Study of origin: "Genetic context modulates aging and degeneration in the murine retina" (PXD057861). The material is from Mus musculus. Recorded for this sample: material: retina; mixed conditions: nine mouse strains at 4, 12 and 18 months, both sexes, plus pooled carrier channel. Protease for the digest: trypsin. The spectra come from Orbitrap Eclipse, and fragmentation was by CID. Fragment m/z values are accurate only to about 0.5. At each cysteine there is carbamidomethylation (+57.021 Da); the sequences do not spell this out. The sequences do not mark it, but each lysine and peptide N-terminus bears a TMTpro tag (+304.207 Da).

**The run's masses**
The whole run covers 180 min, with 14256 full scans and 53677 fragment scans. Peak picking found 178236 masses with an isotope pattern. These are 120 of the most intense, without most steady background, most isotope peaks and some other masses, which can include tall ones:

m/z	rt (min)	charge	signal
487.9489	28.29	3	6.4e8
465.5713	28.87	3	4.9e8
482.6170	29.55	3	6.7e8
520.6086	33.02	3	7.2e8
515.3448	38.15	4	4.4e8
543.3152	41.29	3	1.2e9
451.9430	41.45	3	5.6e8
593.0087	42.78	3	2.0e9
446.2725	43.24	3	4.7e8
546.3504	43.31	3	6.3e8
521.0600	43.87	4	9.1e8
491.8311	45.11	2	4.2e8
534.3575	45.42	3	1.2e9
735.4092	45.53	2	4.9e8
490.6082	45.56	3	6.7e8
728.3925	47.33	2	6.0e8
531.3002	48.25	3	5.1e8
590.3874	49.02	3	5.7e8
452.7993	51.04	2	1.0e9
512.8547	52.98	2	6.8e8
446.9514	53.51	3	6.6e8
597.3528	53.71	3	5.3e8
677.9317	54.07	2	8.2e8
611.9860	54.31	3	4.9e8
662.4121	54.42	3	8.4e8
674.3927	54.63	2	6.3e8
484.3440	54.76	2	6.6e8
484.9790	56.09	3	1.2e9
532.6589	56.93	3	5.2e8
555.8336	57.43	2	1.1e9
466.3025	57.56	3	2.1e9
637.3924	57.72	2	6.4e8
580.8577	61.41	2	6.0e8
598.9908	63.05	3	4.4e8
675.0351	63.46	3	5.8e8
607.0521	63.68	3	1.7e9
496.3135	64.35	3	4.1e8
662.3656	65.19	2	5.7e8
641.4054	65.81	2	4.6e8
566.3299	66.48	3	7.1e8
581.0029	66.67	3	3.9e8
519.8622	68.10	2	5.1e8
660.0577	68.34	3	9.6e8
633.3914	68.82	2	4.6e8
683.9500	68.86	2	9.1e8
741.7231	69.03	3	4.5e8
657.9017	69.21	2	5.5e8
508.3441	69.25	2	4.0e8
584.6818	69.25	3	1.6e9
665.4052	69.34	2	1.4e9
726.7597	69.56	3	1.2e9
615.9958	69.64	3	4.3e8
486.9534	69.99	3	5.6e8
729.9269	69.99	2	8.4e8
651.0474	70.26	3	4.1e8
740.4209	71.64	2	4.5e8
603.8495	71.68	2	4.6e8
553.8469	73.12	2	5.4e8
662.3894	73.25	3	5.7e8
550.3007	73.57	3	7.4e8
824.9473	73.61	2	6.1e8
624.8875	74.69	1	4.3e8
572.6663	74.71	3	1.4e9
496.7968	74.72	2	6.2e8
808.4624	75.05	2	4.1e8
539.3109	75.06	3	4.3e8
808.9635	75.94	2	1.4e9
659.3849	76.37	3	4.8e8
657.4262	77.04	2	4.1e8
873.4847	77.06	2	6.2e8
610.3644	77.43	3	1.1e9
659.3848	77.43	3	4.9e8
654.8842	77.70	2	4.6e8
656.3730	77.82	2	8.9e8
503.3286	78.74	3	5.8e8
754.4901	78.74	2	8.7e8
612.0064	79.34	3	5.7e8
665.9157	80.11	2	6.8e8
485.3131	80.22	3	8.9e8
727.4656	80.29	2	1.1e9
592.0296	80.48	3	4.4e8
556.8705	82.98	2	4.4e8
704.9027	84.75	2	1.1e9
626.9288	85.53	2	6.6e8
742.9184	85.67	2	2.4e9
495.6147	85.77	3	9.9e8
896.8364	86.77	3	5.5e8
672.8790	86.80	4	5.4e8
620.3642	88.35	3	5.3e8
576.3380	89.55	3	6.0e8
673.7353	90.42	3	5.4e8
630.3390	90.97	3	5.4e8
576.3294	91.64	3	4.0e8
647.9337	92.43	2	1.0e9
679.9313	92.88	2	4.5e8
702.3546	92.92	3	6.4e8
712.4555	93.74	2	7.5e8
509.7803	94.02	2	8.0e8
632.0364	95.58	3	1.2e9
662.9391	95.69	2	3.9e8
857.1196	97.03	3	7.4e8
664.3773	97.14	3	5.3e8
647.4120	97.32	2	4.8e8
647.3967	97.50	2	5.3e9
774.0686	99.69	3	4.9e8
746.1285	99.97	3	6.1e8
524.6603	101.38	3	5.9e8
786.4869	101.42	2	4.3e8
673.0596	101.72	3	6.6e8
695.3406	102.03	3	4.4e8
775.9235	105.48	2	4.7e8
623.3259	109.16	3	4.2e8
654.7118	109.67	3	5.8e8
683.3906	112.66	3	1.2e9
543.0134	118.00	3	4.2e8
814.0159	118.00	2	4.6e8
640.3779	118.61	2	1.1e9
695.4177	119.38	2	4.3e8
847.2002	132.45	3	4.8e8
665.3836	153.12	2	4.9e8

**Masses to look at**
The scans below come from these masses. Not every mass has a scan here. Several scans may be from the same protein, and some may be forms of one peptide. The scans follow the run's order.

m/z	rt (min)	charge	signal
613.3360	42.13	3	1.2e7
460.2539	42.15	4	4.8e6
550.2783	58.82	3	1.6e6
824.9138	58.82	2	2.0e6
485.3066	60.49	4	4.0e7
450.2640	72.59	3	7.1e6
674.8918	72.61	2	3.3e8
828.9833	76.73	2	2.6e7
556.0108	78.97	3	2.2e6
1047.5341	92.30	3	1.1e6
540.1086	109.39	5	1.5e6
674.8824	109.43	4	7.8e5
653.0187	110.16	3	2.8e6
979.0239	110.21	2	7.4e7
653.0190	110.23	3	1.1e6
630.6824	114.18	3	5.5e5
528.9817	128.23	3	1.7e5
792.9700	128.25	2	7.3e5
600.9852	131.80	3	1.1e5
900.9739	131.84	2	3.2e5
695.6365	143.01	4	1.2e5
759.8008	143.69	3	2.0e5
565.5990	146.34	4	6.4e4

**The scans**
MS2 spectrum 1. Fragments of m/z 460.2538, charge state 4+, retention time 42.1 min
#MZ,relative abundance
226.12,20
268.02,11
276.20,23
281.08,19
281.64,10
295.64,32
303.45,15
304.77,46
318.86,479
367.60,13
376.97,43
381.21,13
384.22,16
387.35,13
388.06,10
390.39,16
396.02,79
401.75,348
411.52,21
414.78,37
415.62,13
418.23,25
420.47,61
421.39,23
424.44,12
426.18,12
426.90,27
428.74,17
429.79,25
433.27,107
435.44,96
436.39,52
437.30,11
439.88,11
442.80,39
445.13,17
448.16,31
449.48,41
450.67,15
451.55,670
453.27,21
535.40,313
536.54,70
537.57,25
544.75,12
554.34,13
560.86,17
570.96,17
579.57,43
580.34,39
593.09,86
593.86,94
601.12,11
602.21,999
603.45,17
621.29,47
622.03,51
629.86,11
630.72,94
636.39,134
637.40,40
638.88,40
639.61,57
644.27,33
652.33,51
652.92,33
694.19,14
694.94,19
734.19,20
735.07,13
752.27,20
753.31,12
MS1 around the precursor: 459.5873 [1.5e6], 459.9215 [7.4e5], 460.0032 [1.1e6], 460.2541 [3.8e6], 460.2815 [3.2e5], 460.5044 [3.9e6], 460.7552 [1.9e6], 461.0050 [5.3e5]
Match: MVTPGHACTQK (0.95)
Fragment annotation:
ion	m/z
y1	451.55
y2	579.57
y8++	602.21
y8+++	401.75
y9+++	435.44
b2	535.40
b3	636.39
b3++	318.86
b9++	630.72
y1-H2O	433.27
y8-H2O++	593.09
b2 isotope	536.54
b3 isotope	637.40

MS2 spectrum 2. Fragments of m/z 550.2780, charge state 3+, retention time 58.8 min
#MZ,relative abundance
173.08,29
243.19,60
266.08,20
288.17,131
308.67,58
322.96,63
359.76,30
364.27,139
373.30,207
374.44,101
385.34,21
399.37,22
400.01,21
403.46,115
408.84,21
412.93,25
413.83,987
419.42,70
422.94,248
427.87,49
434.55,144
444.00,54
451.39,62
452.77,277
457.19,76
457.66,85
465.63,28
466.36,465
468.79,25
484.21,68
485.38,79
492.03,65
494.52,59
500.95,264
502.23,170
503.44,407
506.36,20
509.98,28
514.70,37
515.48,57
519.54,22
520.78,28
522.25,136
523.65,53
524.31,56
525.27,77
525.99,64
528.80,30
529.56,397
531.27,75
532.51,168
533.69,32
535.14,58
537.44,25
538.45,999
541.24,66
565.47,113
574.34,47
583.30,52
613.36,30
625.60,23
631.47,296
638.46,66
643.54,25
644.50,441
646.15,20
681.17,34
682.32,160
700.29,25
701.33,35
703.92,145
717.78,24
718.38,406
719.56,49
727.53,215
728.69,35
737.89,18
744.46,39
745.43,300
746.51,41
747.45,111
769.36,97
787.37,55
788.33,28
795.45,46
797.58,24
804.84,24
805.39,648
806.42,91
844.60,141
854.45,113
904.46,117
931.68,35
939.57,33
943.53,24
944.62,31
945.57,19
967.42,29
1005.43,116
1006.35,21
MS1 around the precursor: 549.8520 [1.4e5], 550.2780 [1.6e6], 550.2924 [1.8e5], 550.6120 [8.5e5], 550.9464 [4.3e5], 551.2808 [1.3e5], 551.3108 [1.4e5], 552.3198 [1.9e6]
Match: EPITVSSEQMSH (0.99)
Fragment annotation:
ion	m/z
y2	243.19
y4	502.23
y5	631.47
y6	718.38
y6++	359.76
y7	805.39
y7++	403.46
y8	904.46
y8++	452.77
y9	1005.43
b3	644.50
b4	745.43
b4++	373.30
b5	844.60
b5++	422.94
b6	931.68
b6++	466.36
b10++	703.92
b11++	747.45
y5-H2O	613.36
b4-H2O	727.53
b7-H2O++	500.95
b8-H2O++	565.47
a2 or y9++	503.44
y6 isotope	719.56
b4-H2O isotope	728.69
b4 isotope	746.51
y7 isotope	806.42
y9 isotope	1006.35

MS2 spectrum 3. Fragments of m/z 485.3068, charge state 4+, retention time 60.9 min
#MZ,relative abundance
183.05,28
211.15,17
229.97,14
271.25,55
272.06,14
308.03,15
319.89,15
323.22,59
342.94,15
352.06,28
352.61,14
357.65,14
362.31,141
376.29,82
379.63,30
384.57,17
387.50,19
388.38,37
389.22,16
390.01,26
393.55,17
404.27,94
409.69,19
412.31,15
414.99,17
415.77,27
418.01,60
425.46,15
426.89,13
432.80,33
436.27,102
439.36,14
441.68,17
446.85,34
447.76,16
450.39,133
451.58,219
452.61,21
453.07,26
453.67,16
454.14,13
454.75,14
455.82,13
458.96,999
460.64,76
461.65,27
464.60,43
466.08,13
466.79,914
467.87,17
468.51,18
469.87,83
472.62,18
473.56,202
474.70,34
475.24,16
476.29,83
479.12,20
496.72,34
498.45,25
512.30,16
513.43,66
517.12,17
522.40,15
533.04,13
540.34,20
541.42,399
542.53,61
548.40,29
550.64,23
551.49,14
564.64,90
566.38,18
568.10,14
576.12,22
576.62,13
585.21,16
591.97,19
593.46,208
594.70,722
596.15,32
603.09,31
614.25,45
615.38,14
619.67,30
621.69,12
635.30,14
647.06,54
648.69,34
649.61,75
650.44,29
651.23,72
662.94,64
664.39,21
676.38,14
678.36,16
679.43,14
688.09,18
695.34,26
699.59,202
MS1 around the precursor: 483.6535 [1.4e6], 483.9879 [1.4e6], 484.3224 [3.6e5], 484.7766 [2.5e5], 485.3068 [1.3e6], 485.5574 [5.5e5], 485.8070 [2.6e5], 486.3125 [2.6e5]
Match: no confident match

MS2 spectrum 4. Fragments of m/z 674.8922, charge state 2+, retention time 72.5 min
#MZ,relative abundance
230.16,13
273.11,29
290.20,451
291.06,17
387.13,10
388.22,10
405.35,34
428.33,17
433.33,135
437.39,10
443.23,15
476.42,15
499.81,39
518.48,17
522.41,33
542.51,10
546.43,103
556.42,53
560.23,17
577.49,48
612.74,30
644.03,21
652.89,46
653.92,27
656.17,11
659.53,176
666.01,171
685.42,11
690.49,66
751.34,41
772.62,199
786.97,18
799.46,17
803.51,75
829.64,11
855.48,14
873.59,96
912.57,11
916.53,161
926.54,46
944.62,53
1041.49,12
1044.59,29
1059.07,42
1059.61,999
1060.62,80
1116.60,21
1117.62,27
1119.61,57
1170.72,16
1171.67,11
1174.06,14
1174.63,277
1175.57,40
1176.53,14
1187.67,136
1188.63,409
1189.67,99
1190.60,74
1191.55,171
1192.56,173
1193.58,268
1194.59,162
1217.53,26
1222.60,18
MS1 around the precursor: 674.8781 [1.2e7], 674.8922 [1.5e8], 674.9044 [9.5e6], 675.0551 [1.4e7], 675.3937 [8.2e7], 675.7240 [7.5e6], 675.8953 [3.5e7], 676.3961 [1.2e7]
Match: QLLLTADDR (0.99)
Fragment annotation:
ion	m/z
y2	290.20
y6	690.49
y7	803.51
y8	916.53
b1	433.33
b2	546.43
b3	659.53
b4	772.62
b5	873.59
b6	944.62
b7	1059.61
b8	1174.63
y2-NH3	273.11
b6-H2O	926.54
precursor-H2O++	666.01
b7 isotope	1060.62
b8 isotope	1175.57

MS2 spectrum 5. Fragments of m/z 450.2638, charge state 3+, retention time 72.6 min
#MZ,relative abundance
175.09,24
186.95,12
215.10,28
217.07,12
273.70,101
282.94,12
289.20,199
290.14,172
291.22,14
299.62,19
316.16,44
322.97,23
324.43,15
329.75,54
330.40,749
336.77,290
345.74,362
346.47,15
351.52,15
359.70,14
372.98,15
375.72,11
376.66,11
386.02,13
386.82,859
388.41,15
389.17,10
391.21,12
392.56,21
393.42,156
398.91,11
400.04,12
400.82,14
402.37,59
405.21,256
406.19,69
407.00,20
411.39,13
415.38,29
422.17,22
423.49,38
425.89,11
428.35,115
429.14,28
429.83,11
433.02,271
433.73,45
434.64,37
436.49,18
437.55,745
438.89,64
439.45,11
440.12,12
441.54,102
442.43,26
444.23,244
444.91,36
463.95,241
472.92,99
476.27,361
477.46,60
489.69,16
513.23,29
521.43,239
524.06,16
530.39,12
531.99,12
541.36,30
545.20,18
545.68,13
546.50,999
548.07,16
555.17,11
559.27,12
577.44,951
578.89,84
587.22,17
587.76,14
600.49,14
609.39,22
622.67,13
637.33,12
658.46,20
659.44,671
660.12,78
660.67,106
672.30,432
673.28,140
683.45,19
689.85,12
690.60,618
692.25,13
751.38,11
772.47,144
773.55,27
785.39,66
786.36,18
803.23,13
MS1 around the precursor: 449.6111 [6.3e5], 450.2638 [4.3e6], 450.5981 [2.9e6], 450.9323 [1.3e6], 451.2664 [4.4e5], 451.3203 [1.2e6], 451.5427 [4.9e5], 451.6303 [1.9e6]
The same neutral mass as scan 4, at another charge and at about the same time. Recurring here: scan 4's b2, b3, b4 and y6.
Match: QLLLTADDR (0.99)
Fragment annotation:
ion	m/z
y1	175.09
y3	405.21
y4	476.27
y5	577.44
y5++	289.20
y6	690.60
y6++	345.74
y7++	402.37
b2	546.50
b2++	273.70
b3	659.44
b3++	330.40
b4	772.47
b4++	386.82
b5++	437.55
b6++	472.92
y6-H2O++	336.77
y7-H2O++	393.42
b5-H2O++	428.35
b6-H2O++	463.95
b7-H2O++	521.43
b8-H2O++	578.89
y3 isotope	406.19
y4 isotope	477.46
b4 isotope	773.55

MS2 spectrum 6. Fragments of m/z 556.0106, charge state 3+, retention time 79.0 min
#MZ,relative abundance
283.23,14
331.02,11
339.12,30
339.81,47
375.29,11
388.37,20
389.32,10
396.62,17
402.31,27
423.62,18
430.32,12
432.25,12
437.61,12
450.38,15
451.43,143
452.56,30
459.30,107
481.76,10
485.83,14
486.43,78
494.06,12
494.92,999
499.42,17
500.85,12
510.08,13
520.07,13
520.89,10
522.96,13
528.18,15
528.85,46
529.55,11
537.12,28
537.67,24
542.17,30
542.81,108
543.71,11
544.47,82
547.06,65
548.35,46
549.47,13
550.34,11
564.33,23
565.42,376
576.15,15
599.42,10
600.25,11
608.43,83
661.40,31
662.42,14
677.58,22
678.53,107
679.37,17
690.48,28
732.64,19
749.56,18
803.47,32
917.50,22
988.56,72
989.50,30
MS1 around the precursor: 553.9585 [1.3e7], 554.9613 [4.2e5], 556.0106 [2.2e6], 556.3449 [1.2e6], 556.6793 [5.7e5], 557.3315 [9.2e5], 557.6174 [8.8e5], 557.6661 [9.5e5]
Match: ASINLNAINK (0.99)
Fragment annotation:
ion	m/z
y1	451.43
y2	565.42
y3	678.53
y3++	339.81
b4	690.48
b5	803.47
b5++	402.31
b6	917.50
b6++	459.30
b7	988.56
b7++	494.92
b9++	608.43
y3-NH3	661.40
b8-H2O++ or b8-NH3++	542.81
y1 isotope	452.56
y3-NH3 isotope	662.42
y3 isotope	679.37
b7 isotope	989.50

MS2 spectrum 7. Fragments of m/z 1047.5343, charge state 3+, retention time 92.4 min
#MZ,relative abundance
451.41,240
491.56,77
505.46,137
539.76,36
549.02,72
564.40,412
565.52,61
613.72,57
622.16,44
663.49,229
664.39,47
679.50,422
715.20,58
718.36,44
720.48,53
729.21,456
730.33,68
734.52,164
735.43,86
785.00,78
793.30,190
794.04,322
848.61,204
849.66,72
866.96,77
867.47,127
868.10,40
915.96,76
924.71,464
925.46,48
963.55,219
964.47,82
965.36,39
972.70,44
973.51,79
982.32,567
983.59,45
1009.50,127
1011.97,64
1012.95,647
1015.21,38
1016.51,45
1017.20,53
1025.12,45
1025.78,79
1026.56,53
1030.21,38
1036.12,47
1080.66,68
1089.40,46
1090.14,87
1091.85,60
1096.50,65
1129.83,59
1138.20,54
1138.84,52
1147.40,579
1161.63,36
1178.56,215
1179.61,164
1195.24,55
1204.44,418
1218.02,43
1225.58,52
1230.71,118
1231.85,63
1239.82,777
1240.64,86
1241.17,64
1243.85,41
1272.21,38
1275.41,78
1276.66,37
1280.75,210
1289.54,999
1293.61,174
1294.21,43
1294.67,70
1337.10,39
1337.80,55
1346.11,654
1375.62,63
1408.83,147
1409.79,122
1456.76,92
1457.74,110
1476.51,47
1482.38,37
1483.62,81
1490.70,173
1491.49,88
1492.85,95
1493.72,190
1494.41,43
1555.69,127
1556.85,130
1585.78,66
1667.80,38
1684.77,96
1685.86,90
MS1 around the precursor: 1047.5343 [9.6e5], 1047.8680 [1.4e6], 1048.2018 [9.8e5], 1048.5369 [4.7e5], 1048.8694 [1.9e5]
Match: SIVNN(-17.03)GHSFNVEFDDSQDNAVLK (0.55); SIVN(-17.03)NGHSFNVEFDDSQDNAVLK (0.10)
The doubt is over which residue is modified.
Fragment annotation, taking the likeliest candidate:
ion	m/z
y1	451.41
y2	564.40
y3	663.49
y4	734.52
y5	848.61
y6	963.55
y8	1178.56
y9	1293.61
y10	1408.83
y11	1555.69
y12	1684.77
b4	718.36
b7	1009.50
b8	1096.50
b10++	679.50
b11	1456.76
b11++	729.21
b12	1585.78
b12++	793.30
b13++	866.96
b14++	924.71
b15++	982.32
b18++	1147.40
b19++	1204.44
b20++	1239.82
b21++	1289.54
b22++	1346.11
y8-NH3	1161.63
b9-H2O	1225.58
b20-H2O++	1230.71
b2 or b7++	505.46
y2 isotope	565.52
y3 isotope	664.39
y4 isotope	735.43
y5 isotope	849.66
y6 isotope	964.47
y8 isotope	1179.61
y10 isotope	1409.79
y11 isotope	1556.85
y12 isotope	1685.86

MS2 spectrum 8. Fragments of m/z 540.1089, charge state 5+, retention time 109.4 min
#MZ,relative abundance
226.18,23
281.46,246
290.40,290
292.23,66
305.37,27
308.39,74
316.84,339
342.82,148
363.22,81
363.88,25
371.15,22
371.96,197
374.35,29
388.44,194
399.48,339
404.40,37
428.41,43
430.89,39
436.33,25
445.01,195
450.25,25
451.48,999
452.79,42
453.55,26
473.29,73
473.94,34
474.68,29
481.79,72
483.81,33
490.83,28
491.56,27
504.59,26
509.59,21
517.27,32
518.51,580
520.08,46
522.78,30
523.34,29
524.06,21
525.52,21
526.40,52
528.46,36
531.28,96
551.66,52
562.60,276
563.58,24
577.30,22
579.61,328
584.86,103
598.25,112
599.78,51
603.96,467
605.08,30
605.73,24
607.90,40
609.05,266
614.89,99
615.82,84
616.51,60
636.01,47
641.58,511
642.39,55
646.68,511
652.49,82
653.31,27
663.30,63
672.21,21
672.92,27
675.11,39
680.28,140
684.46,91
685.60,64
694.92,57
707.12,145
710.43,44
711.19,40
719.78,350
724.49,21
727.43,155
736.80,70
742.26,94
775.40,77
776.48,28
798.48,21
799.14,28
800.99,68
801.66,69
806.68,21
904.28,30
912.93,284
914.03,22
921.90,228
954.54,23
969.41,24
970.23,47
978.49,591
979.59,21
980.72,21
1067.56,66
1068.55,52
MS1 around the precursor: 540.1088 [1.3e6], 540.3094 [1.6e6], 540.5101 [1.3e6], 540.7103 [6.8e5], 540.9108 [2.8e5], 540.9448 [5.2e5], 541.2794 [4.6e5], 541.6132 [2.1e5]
Match: VNPCIGGVILFHETLYQK (0.99)
Fragment annotation:
ion	m/z
y1	451.48
y2	579.61
y2++	290.40
y3++	371.96
y9++	742.26
y12+++	584.86
y13+++	603.96
y14+++	641.58
y16+++	727.43
b1	404.40
b2	518.51
b4++	388.44
b5++	445.01
b14++	921.90
b15++	978.49
y2-NH3	562.60
b14-H2O++	912.93
y2-NH3 isotope	563.58

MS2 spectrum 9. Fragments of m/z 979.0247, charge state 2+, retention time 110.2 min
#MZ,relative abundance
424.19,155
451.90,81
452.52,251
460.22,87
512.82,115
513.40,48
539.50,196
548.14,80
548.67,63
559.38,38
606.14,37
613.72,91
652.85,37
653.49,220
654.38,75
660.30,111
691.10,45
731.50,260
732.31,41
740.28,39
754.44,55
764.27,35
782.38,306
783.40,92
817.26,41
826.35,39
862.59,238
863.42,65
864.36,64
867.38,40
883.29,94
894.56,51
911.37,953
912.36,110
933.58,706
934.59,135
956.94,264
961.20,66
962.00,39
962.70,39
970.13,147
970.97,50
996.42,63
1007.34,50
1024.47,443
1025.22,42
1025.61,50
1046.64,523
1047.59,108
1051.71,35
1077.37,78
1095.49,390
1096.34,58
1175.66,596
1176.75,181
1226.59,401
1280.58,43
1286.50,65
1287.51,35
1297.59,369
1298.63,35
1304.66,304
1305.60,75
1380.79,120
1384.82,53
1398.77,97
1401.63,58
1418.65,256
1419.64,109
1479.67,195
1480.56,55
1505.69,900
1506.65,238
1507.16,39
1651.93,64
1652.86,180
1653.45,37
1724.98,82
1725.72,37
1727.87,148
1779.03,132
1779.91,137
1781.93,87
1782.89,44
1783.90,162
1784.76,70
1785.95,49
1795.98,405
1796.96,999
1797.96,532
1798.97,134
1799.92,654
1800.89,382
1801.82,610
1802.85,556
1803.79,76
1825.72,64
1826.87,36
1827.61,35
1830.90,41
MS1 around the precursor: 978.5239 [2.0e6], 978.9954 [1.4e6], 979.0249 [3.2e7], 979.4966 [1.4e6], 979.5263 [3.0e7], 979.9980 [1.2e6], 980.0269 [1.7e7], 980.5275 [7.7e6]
Match: FSNEEIAMATVTALR (0.99)
Fragment annotation:
ion	m/z
y4	460.22
y5	559.38
y6	660.30
y7	731.50
y8	862.59
y9	933.58
y10	1046.64
y11	1175.66
y12	1304.66
y12++	652.85
y13	1418.65
y14	1505.69
b2	539.50
b3	653.49
b4	782.38
b5	911.37
b6	1024.47
b7	1095.49
b8	1226.59
b9	1297.59
b10	1398.77
y13-NH3	1401.63
b4-H2O	764.27
b5-NH3	894.56
b6-NH3	1007.34
b9-NH3	1280.58
b10-H2O	1380.79
b11-H2O	1479.67
b13-H2O	1651.93
b13-NH3	1652.86
a1	424.19
a4	754.44
a5	883.29
a6	996.42
precursor-H2O++	970.13
b3 isotope	654.38
y7 isotope	732.31
b4 isotope	783.40
y8 isotope	863.42
b5 isotope	912.36
y9 isotope	934.59
y10 isotope	1047.59
b7 isotope	1096.34
y11 isotope	1176.75
b9 isotope	1298.63
y12 isotope	1305.60
y13 isotope	1419.64
b11-H2O isotope	1480.56
y14 isotope	1506.65

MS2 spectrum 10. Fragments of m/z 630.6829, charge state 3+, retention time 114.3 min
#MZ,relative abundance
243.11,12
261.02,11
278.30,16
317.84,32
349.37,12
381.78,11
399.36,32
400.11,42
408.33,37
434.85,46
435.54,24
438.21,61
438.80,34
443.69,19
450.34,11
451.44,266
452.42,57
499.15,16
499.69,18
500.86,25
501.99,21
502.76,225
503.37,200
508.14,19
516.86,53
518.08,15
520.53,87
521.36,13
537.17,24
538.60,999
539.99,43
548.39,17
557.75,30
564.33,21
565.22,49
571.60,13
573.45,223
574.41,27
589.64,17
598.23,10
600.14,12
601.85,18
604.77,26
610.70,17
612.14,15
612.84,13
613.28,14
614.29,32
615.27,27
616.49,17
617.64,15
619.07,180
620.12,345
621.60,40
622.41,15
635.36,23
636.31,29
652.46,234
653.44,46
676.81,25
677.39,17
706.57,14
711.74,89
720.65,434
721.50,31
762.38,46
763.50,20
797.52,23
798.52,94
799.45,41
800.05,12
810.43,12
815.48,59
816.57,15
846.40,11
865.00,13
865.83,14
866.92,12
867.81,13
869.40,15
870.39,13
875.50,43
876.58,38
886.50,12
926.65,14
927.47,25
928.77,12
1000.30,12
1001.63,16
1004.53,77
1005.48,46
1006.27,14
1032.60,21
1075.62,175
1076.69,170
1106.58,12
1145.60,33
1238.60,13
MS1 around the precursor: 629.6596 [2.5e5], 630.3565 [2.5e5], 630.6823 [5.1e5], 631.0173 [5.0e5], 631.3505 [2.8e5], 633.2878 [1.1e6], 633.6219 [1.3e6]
Match: FYFLEAYNSK (0.99)
Fragment annotation:
ion	m/z
y1	451.44
y3	652.46
y4	815.48
y4++	408.33
b3	762.38
b4	875.50
b5	1004.53
b5++	502.76
b6	1075.62
b7++	620.12
b9++	720.65
y2-H2O	520.53
y4-H2O	797.52
y4-NH3	798.52
b6++ or y2	538.60
b9-H2O++ or y9-NH3++	711.74
y2-H2O isotope	521.36
y3 isotope	653.44
b3 isotope	763.50
y4-NH3 isotope	799.45
y4 isotope	816.57
b5 isotope	1005.48

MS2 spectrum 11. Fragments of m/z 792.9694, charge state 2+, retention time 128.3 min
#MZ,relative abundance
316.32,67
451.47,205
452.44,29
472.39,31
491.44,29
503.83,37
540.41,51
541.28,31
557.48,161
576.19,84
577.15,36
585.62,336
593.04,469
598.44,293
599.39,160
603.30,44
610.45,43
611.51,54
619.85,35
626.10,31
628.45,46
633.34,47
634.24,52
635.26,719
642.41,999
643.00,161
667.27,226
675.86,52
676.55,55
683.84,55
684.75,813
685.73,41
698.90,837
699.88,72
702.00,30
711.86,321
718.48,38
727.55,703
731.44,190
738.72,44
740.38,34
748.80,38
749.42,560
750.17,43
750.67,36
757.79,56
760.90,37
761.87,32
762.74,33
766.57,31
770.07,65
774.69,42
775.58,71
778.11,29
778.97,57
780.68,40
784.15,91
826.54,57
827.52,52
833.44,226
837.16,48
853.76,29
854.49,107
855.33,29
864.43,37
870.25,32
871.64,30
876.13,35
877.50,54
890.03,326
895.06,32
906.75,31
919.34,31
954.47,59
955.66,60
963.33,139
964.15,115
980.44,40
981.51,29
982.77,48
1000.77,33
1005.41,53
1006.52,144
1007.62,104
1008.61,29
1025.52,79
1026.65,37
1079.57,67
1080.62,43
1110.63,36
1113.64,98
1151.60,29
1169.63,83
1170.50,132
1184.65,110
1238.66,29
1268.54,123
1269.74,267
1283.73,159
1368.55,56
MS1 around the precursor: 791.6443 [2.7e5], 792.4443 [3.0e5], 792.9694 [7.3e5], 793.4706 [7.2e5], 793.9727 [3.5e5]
Match: AVQQPDGLAVLGI (0.90)
Fragment annotation:
ion	m/z
y5	472.39
y6	585.62
y7	642.41
y9	854.49
y11	1110.63
b3	603.30
b4	731.44
b8	1113.64
b9	1184.65
b10	1283.73
precursor-H2O++	784.15
y9 isotope	855.33

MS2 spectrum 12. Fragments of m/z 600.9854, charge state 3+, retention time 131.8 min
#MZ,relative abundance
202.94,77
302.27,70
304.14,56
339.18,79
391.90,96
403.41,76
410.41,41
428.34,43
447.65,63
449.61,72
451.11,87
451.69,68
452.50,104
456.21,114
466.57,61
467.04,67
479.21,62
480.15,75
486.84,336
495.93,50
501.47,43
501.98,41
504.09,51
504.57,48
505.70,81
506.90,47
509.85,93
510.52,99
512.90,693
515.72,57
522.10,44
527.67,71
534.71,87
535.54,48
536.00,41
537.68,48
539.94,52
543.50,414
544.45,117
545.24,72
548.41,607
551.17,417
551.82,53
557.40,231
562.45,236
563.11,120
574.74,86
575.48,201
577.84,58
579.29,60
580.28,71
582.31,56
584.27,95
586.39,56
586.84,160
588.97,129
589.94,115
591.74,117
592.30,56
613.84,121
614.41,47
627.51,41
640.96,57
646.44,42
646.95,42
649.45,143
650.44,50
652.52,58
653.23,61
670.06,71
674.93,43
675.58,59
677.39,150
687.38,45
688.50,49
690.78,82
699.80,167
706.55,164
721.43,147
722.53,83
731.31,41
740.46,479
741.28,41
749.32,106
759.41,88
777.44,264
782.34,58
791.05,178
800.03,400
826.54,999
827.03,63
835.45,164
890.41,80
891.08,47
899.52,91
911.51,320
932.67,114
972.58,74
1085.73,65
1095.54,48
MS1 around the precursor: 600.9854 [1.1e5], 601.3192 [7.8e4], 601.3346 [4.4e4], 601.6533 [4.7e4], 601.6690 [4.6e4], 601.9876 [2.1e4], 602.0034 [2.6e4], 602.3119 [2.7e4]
Against scan 9, this peptide measures about 156.10 Da lighter. Shared peaks include that scan's b4, b5 and b7. Moved by the same mass: scan 9's y4 to 304.14 (y3 here), y5 to 403.41 (y4 here), y7 to 575.48 (y6 here), y8 to 706.55 (y7 here), y9 to 777.44 (y8 here).
Match: FSNEEIAMATVTAL (0.90)
Fragment annotation:
ion	m/z
y3	304.14
y4	403.41
y6	575.48
y7	706.55
y8	777.44
b1	452.50
b4	782.34
b5	911.51
b6++	512.90
b7	1095.54
b7++	548.41
b8++	613.84
b9++	649.45
b10++	699.80
b11++	749.32
b12++	800.03
b13++	835.45
y6-H2O	557.40
b11-H2O++	740.46
b12-H2O++	791.05
b13-H2O++	826.54

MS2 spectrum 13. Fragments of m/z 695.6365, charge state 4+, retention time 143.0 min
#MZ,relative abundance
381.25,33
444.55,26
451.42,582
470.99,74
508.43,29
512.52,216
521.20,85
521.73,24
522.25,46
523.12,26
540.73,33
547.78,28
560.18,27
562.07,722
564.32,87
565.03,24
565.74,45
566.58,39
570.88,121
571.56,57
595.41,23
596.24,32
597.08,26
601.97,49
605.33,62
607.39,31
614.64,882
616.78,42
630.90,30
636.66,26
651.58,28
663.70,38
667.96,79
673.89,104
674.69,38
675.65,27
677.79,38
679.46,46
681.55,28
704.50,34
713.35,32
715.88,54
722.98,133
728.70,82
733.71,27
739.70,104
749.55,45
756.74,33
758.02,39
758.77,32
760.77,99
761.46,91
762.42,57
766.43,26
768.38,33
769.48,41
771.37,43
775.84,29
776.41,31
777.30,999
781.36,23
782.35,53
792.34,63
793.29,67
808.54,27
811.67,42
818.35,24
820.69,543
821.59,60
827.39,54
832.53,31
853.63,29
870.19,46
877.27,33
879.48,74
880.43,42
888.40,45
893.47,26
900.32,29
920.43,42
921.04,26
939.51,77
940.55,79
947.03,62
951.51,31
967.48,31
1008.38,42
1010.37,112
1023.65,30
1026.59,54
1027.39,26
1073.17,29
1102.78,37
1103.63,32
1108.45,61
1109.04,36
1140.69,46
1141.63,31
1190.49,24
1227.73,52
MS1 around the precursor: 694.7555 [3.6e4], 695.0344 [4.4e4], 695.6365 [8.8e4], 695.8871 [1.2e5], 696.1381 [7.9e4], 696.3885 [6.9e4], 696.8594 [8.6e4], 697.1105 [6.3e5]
Match: FPDYLTVSPPIGDLQAFYK (0.99)
Fragment annotation:
ion	m/z
y1	451.42
y2	614.64
y3	761.46
y4	832.53
y10++	728.70
y11++	777.30
y12++	820.69
b4	827.39
b5	940.55
b7	1140.69
b7++	570.88
b16++	1010.37
a2 or b6++	521.20
y3 isotope	762.42
b7 isotope	1141.63

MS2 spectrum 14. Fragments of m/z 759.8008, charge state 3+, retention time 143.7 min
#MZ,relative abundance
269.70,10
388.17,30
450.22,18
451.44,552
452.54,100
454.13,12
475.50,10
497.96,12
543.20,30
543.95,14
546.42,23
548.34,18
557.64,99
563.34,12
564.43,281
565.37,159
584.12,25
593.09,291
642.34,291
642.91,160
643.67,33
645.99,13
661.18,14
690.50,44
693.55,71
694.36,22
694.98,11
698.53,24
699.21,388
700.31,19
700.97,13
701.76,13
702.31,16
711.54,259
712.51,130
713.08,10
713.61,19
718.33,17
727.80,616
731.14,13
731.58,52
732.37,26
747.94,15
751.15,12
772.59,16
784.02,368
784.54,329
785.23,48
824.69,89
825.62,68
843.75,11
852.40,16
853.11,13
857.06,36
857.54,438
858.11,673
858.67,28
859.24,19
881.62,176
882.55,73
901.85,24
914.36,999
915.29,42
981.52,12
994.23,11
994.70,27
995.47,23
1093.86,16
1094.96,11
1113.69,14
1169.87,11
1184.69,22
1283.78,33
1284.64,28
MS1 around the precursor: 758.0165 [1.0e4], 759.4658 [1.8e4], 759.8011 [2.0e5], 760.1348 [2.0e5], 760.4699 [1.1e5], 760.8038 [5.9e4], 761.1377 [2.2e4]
Compared with scan 11, the neutral mass is about 692.46 Da heavier. Recurring here: that scan's b4, b8, b9 and b10.
Match: AVQQPDGLAVLGIFLK (0.99)
Fragment annotation:
ion	m/z
y1	451.44
y2	564.43
y3	711.54
y4	824.69
y5	881.62
y6	994.70
b4	731.58
b8	1113.69
b8++	557.64
b9	1184.69
b9++	593.09
b10	1283.78
b10++	642.34
b11++	699.21
b12++	727.80
b13++	784.02
b14++	857.54
b15++	914.36
y2-H2O	546.42
y3-H2O	693.55
b9-H2O++	584.12
y1 isotope	452.54
y3-H2O isotope	694.36
y3 isotope	712.51
y5 isotope	882.55
b10 isotope	1284.64

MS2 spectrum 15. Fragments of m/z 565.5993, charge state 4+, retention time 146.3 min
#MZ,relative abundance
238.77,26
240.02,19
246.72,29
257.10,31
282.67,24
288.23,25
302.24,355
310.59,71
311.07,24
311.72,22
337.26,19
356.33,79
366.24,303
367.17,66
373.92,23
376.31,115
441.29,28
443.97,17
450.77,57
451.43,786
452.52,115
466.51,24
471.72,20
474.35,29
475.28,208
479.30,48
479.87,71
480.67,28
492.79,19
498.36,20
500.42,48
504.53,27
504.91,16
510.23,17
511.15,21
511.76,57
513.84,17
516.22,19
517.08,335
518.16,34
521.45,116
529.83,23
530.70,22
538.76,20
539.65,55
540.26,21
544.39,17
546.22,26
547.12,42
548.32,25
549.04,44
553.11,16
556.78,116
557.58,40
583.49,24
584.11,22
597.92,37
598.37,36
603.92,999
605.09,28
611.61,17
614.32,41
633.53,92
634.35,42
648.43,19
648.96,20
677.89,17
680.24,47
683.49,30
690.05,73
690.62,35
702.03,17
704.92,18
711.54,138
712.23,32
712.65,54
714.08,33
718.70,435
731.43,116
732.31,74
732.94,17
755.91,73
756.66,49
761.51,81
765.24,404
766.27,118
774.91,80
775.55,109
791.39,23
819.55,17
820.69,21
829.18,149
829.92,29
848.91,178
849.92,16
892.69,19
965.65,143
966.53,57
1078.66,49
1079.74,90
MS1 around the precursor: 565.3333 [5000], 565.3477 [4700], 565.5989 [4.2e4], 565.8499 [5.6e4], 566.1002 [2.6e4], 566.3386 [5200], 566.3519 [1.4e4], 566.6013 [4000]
Relative to scan 14, the neutral mass is about 18.01 Da lighter. Shared peaks include that scan's b4, y1 and y3. Moved by the same mass, divided by the ion's charge: that scan's b10++ to 633.53, b12++ to 718.70, b14++ to 848.91.
Match: AVQQPD(-18.01)GLAVLGIFLK (0.80)
Fragment annotation:
ion	m/z
y1	451.43
y3	711.54
y12++	765.24
y13++	829.18
b1	376.31
b2	475.28
b3++	302.24
b4	731.43
b10++	633.53
b12++	718.70
b14++	848.91
b7-NH3	965.65
y1 isotope	452.52
b7-NH3 isotope	966.53

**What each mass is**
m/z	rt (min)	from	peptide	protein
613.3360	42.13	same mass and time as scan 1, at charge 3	MVTPGHACTQK	Aldoa
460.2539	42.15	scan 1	MVTPGHACTQK	Aldoa
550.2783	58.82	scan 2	EPITVSSEQMSH	Ca2
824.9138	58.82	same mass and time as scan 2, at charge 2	EPITVSSEQMSH	Ca2
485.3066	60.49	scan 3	unknown	-
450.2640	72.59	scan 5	QLLLTADDR	Aldoa
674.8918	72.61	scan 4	QLLLTADDR	Aldoa
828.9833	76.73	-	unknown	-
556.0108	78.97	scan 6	ASINLNAINK	Aldoa
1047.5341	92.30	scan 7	SIVNN(-17.03)GHSFNVEFDDSQDNAVLK (uncertain)	Ca2, if the peptide is right
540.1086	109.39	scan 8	VNPCIGGVILFHETLYQK	Aldoa
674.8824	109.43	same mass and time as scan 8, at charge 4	VNPCIGGVILFHETLYQK	Aldoa
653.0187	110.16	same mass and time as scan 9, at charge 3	FSNEEIAMATVTALR	Aldoa
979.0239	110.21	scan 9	FSNEEIAMATVTALR	Aldoa
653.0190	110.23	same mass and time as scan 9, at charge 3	FSNEEIAMATVTALR	Aldoa
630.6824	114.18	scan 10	FYFLEAYNSK	Dnmt1
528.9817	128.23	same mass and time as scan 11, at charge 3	AVQQPDGLAVLGI	Ca2
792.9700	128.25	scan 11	AVQQPDGLAVLGI	Ca2
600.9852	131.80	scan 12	FSNEEIAMATVTAL	Aldoa
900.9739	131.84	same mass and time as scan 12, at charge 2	FSNEEIAMATVTAL	Aldoa
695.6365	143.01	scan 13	FPDYLTVSPPIGDLQAFYK	Rars1
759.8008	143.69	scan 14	AVQQPDGLAVLGIFLK	Ca2
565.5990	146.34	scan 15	AVQQPD(-18.01)GLAVLGIFLK (uncertain)	Ca2, if the peptide is right

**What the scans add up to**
- Scans 1, 4, 5, 6, 8, 9 and 12: 6 peptides of Fructose-bisphosphate aldolase A (Aldoa, P05064). These scans cover residues 61-87, 233-258 and 280-289 of its 364 residues.
- Scans 2, 11 and 14: 3 peptides of Carbonic anhydrase 2 (Ca2, P00920). These scans cover residues 133-148 and 213-224 of its 260 residues. Scans 7 and 15 may belong here too.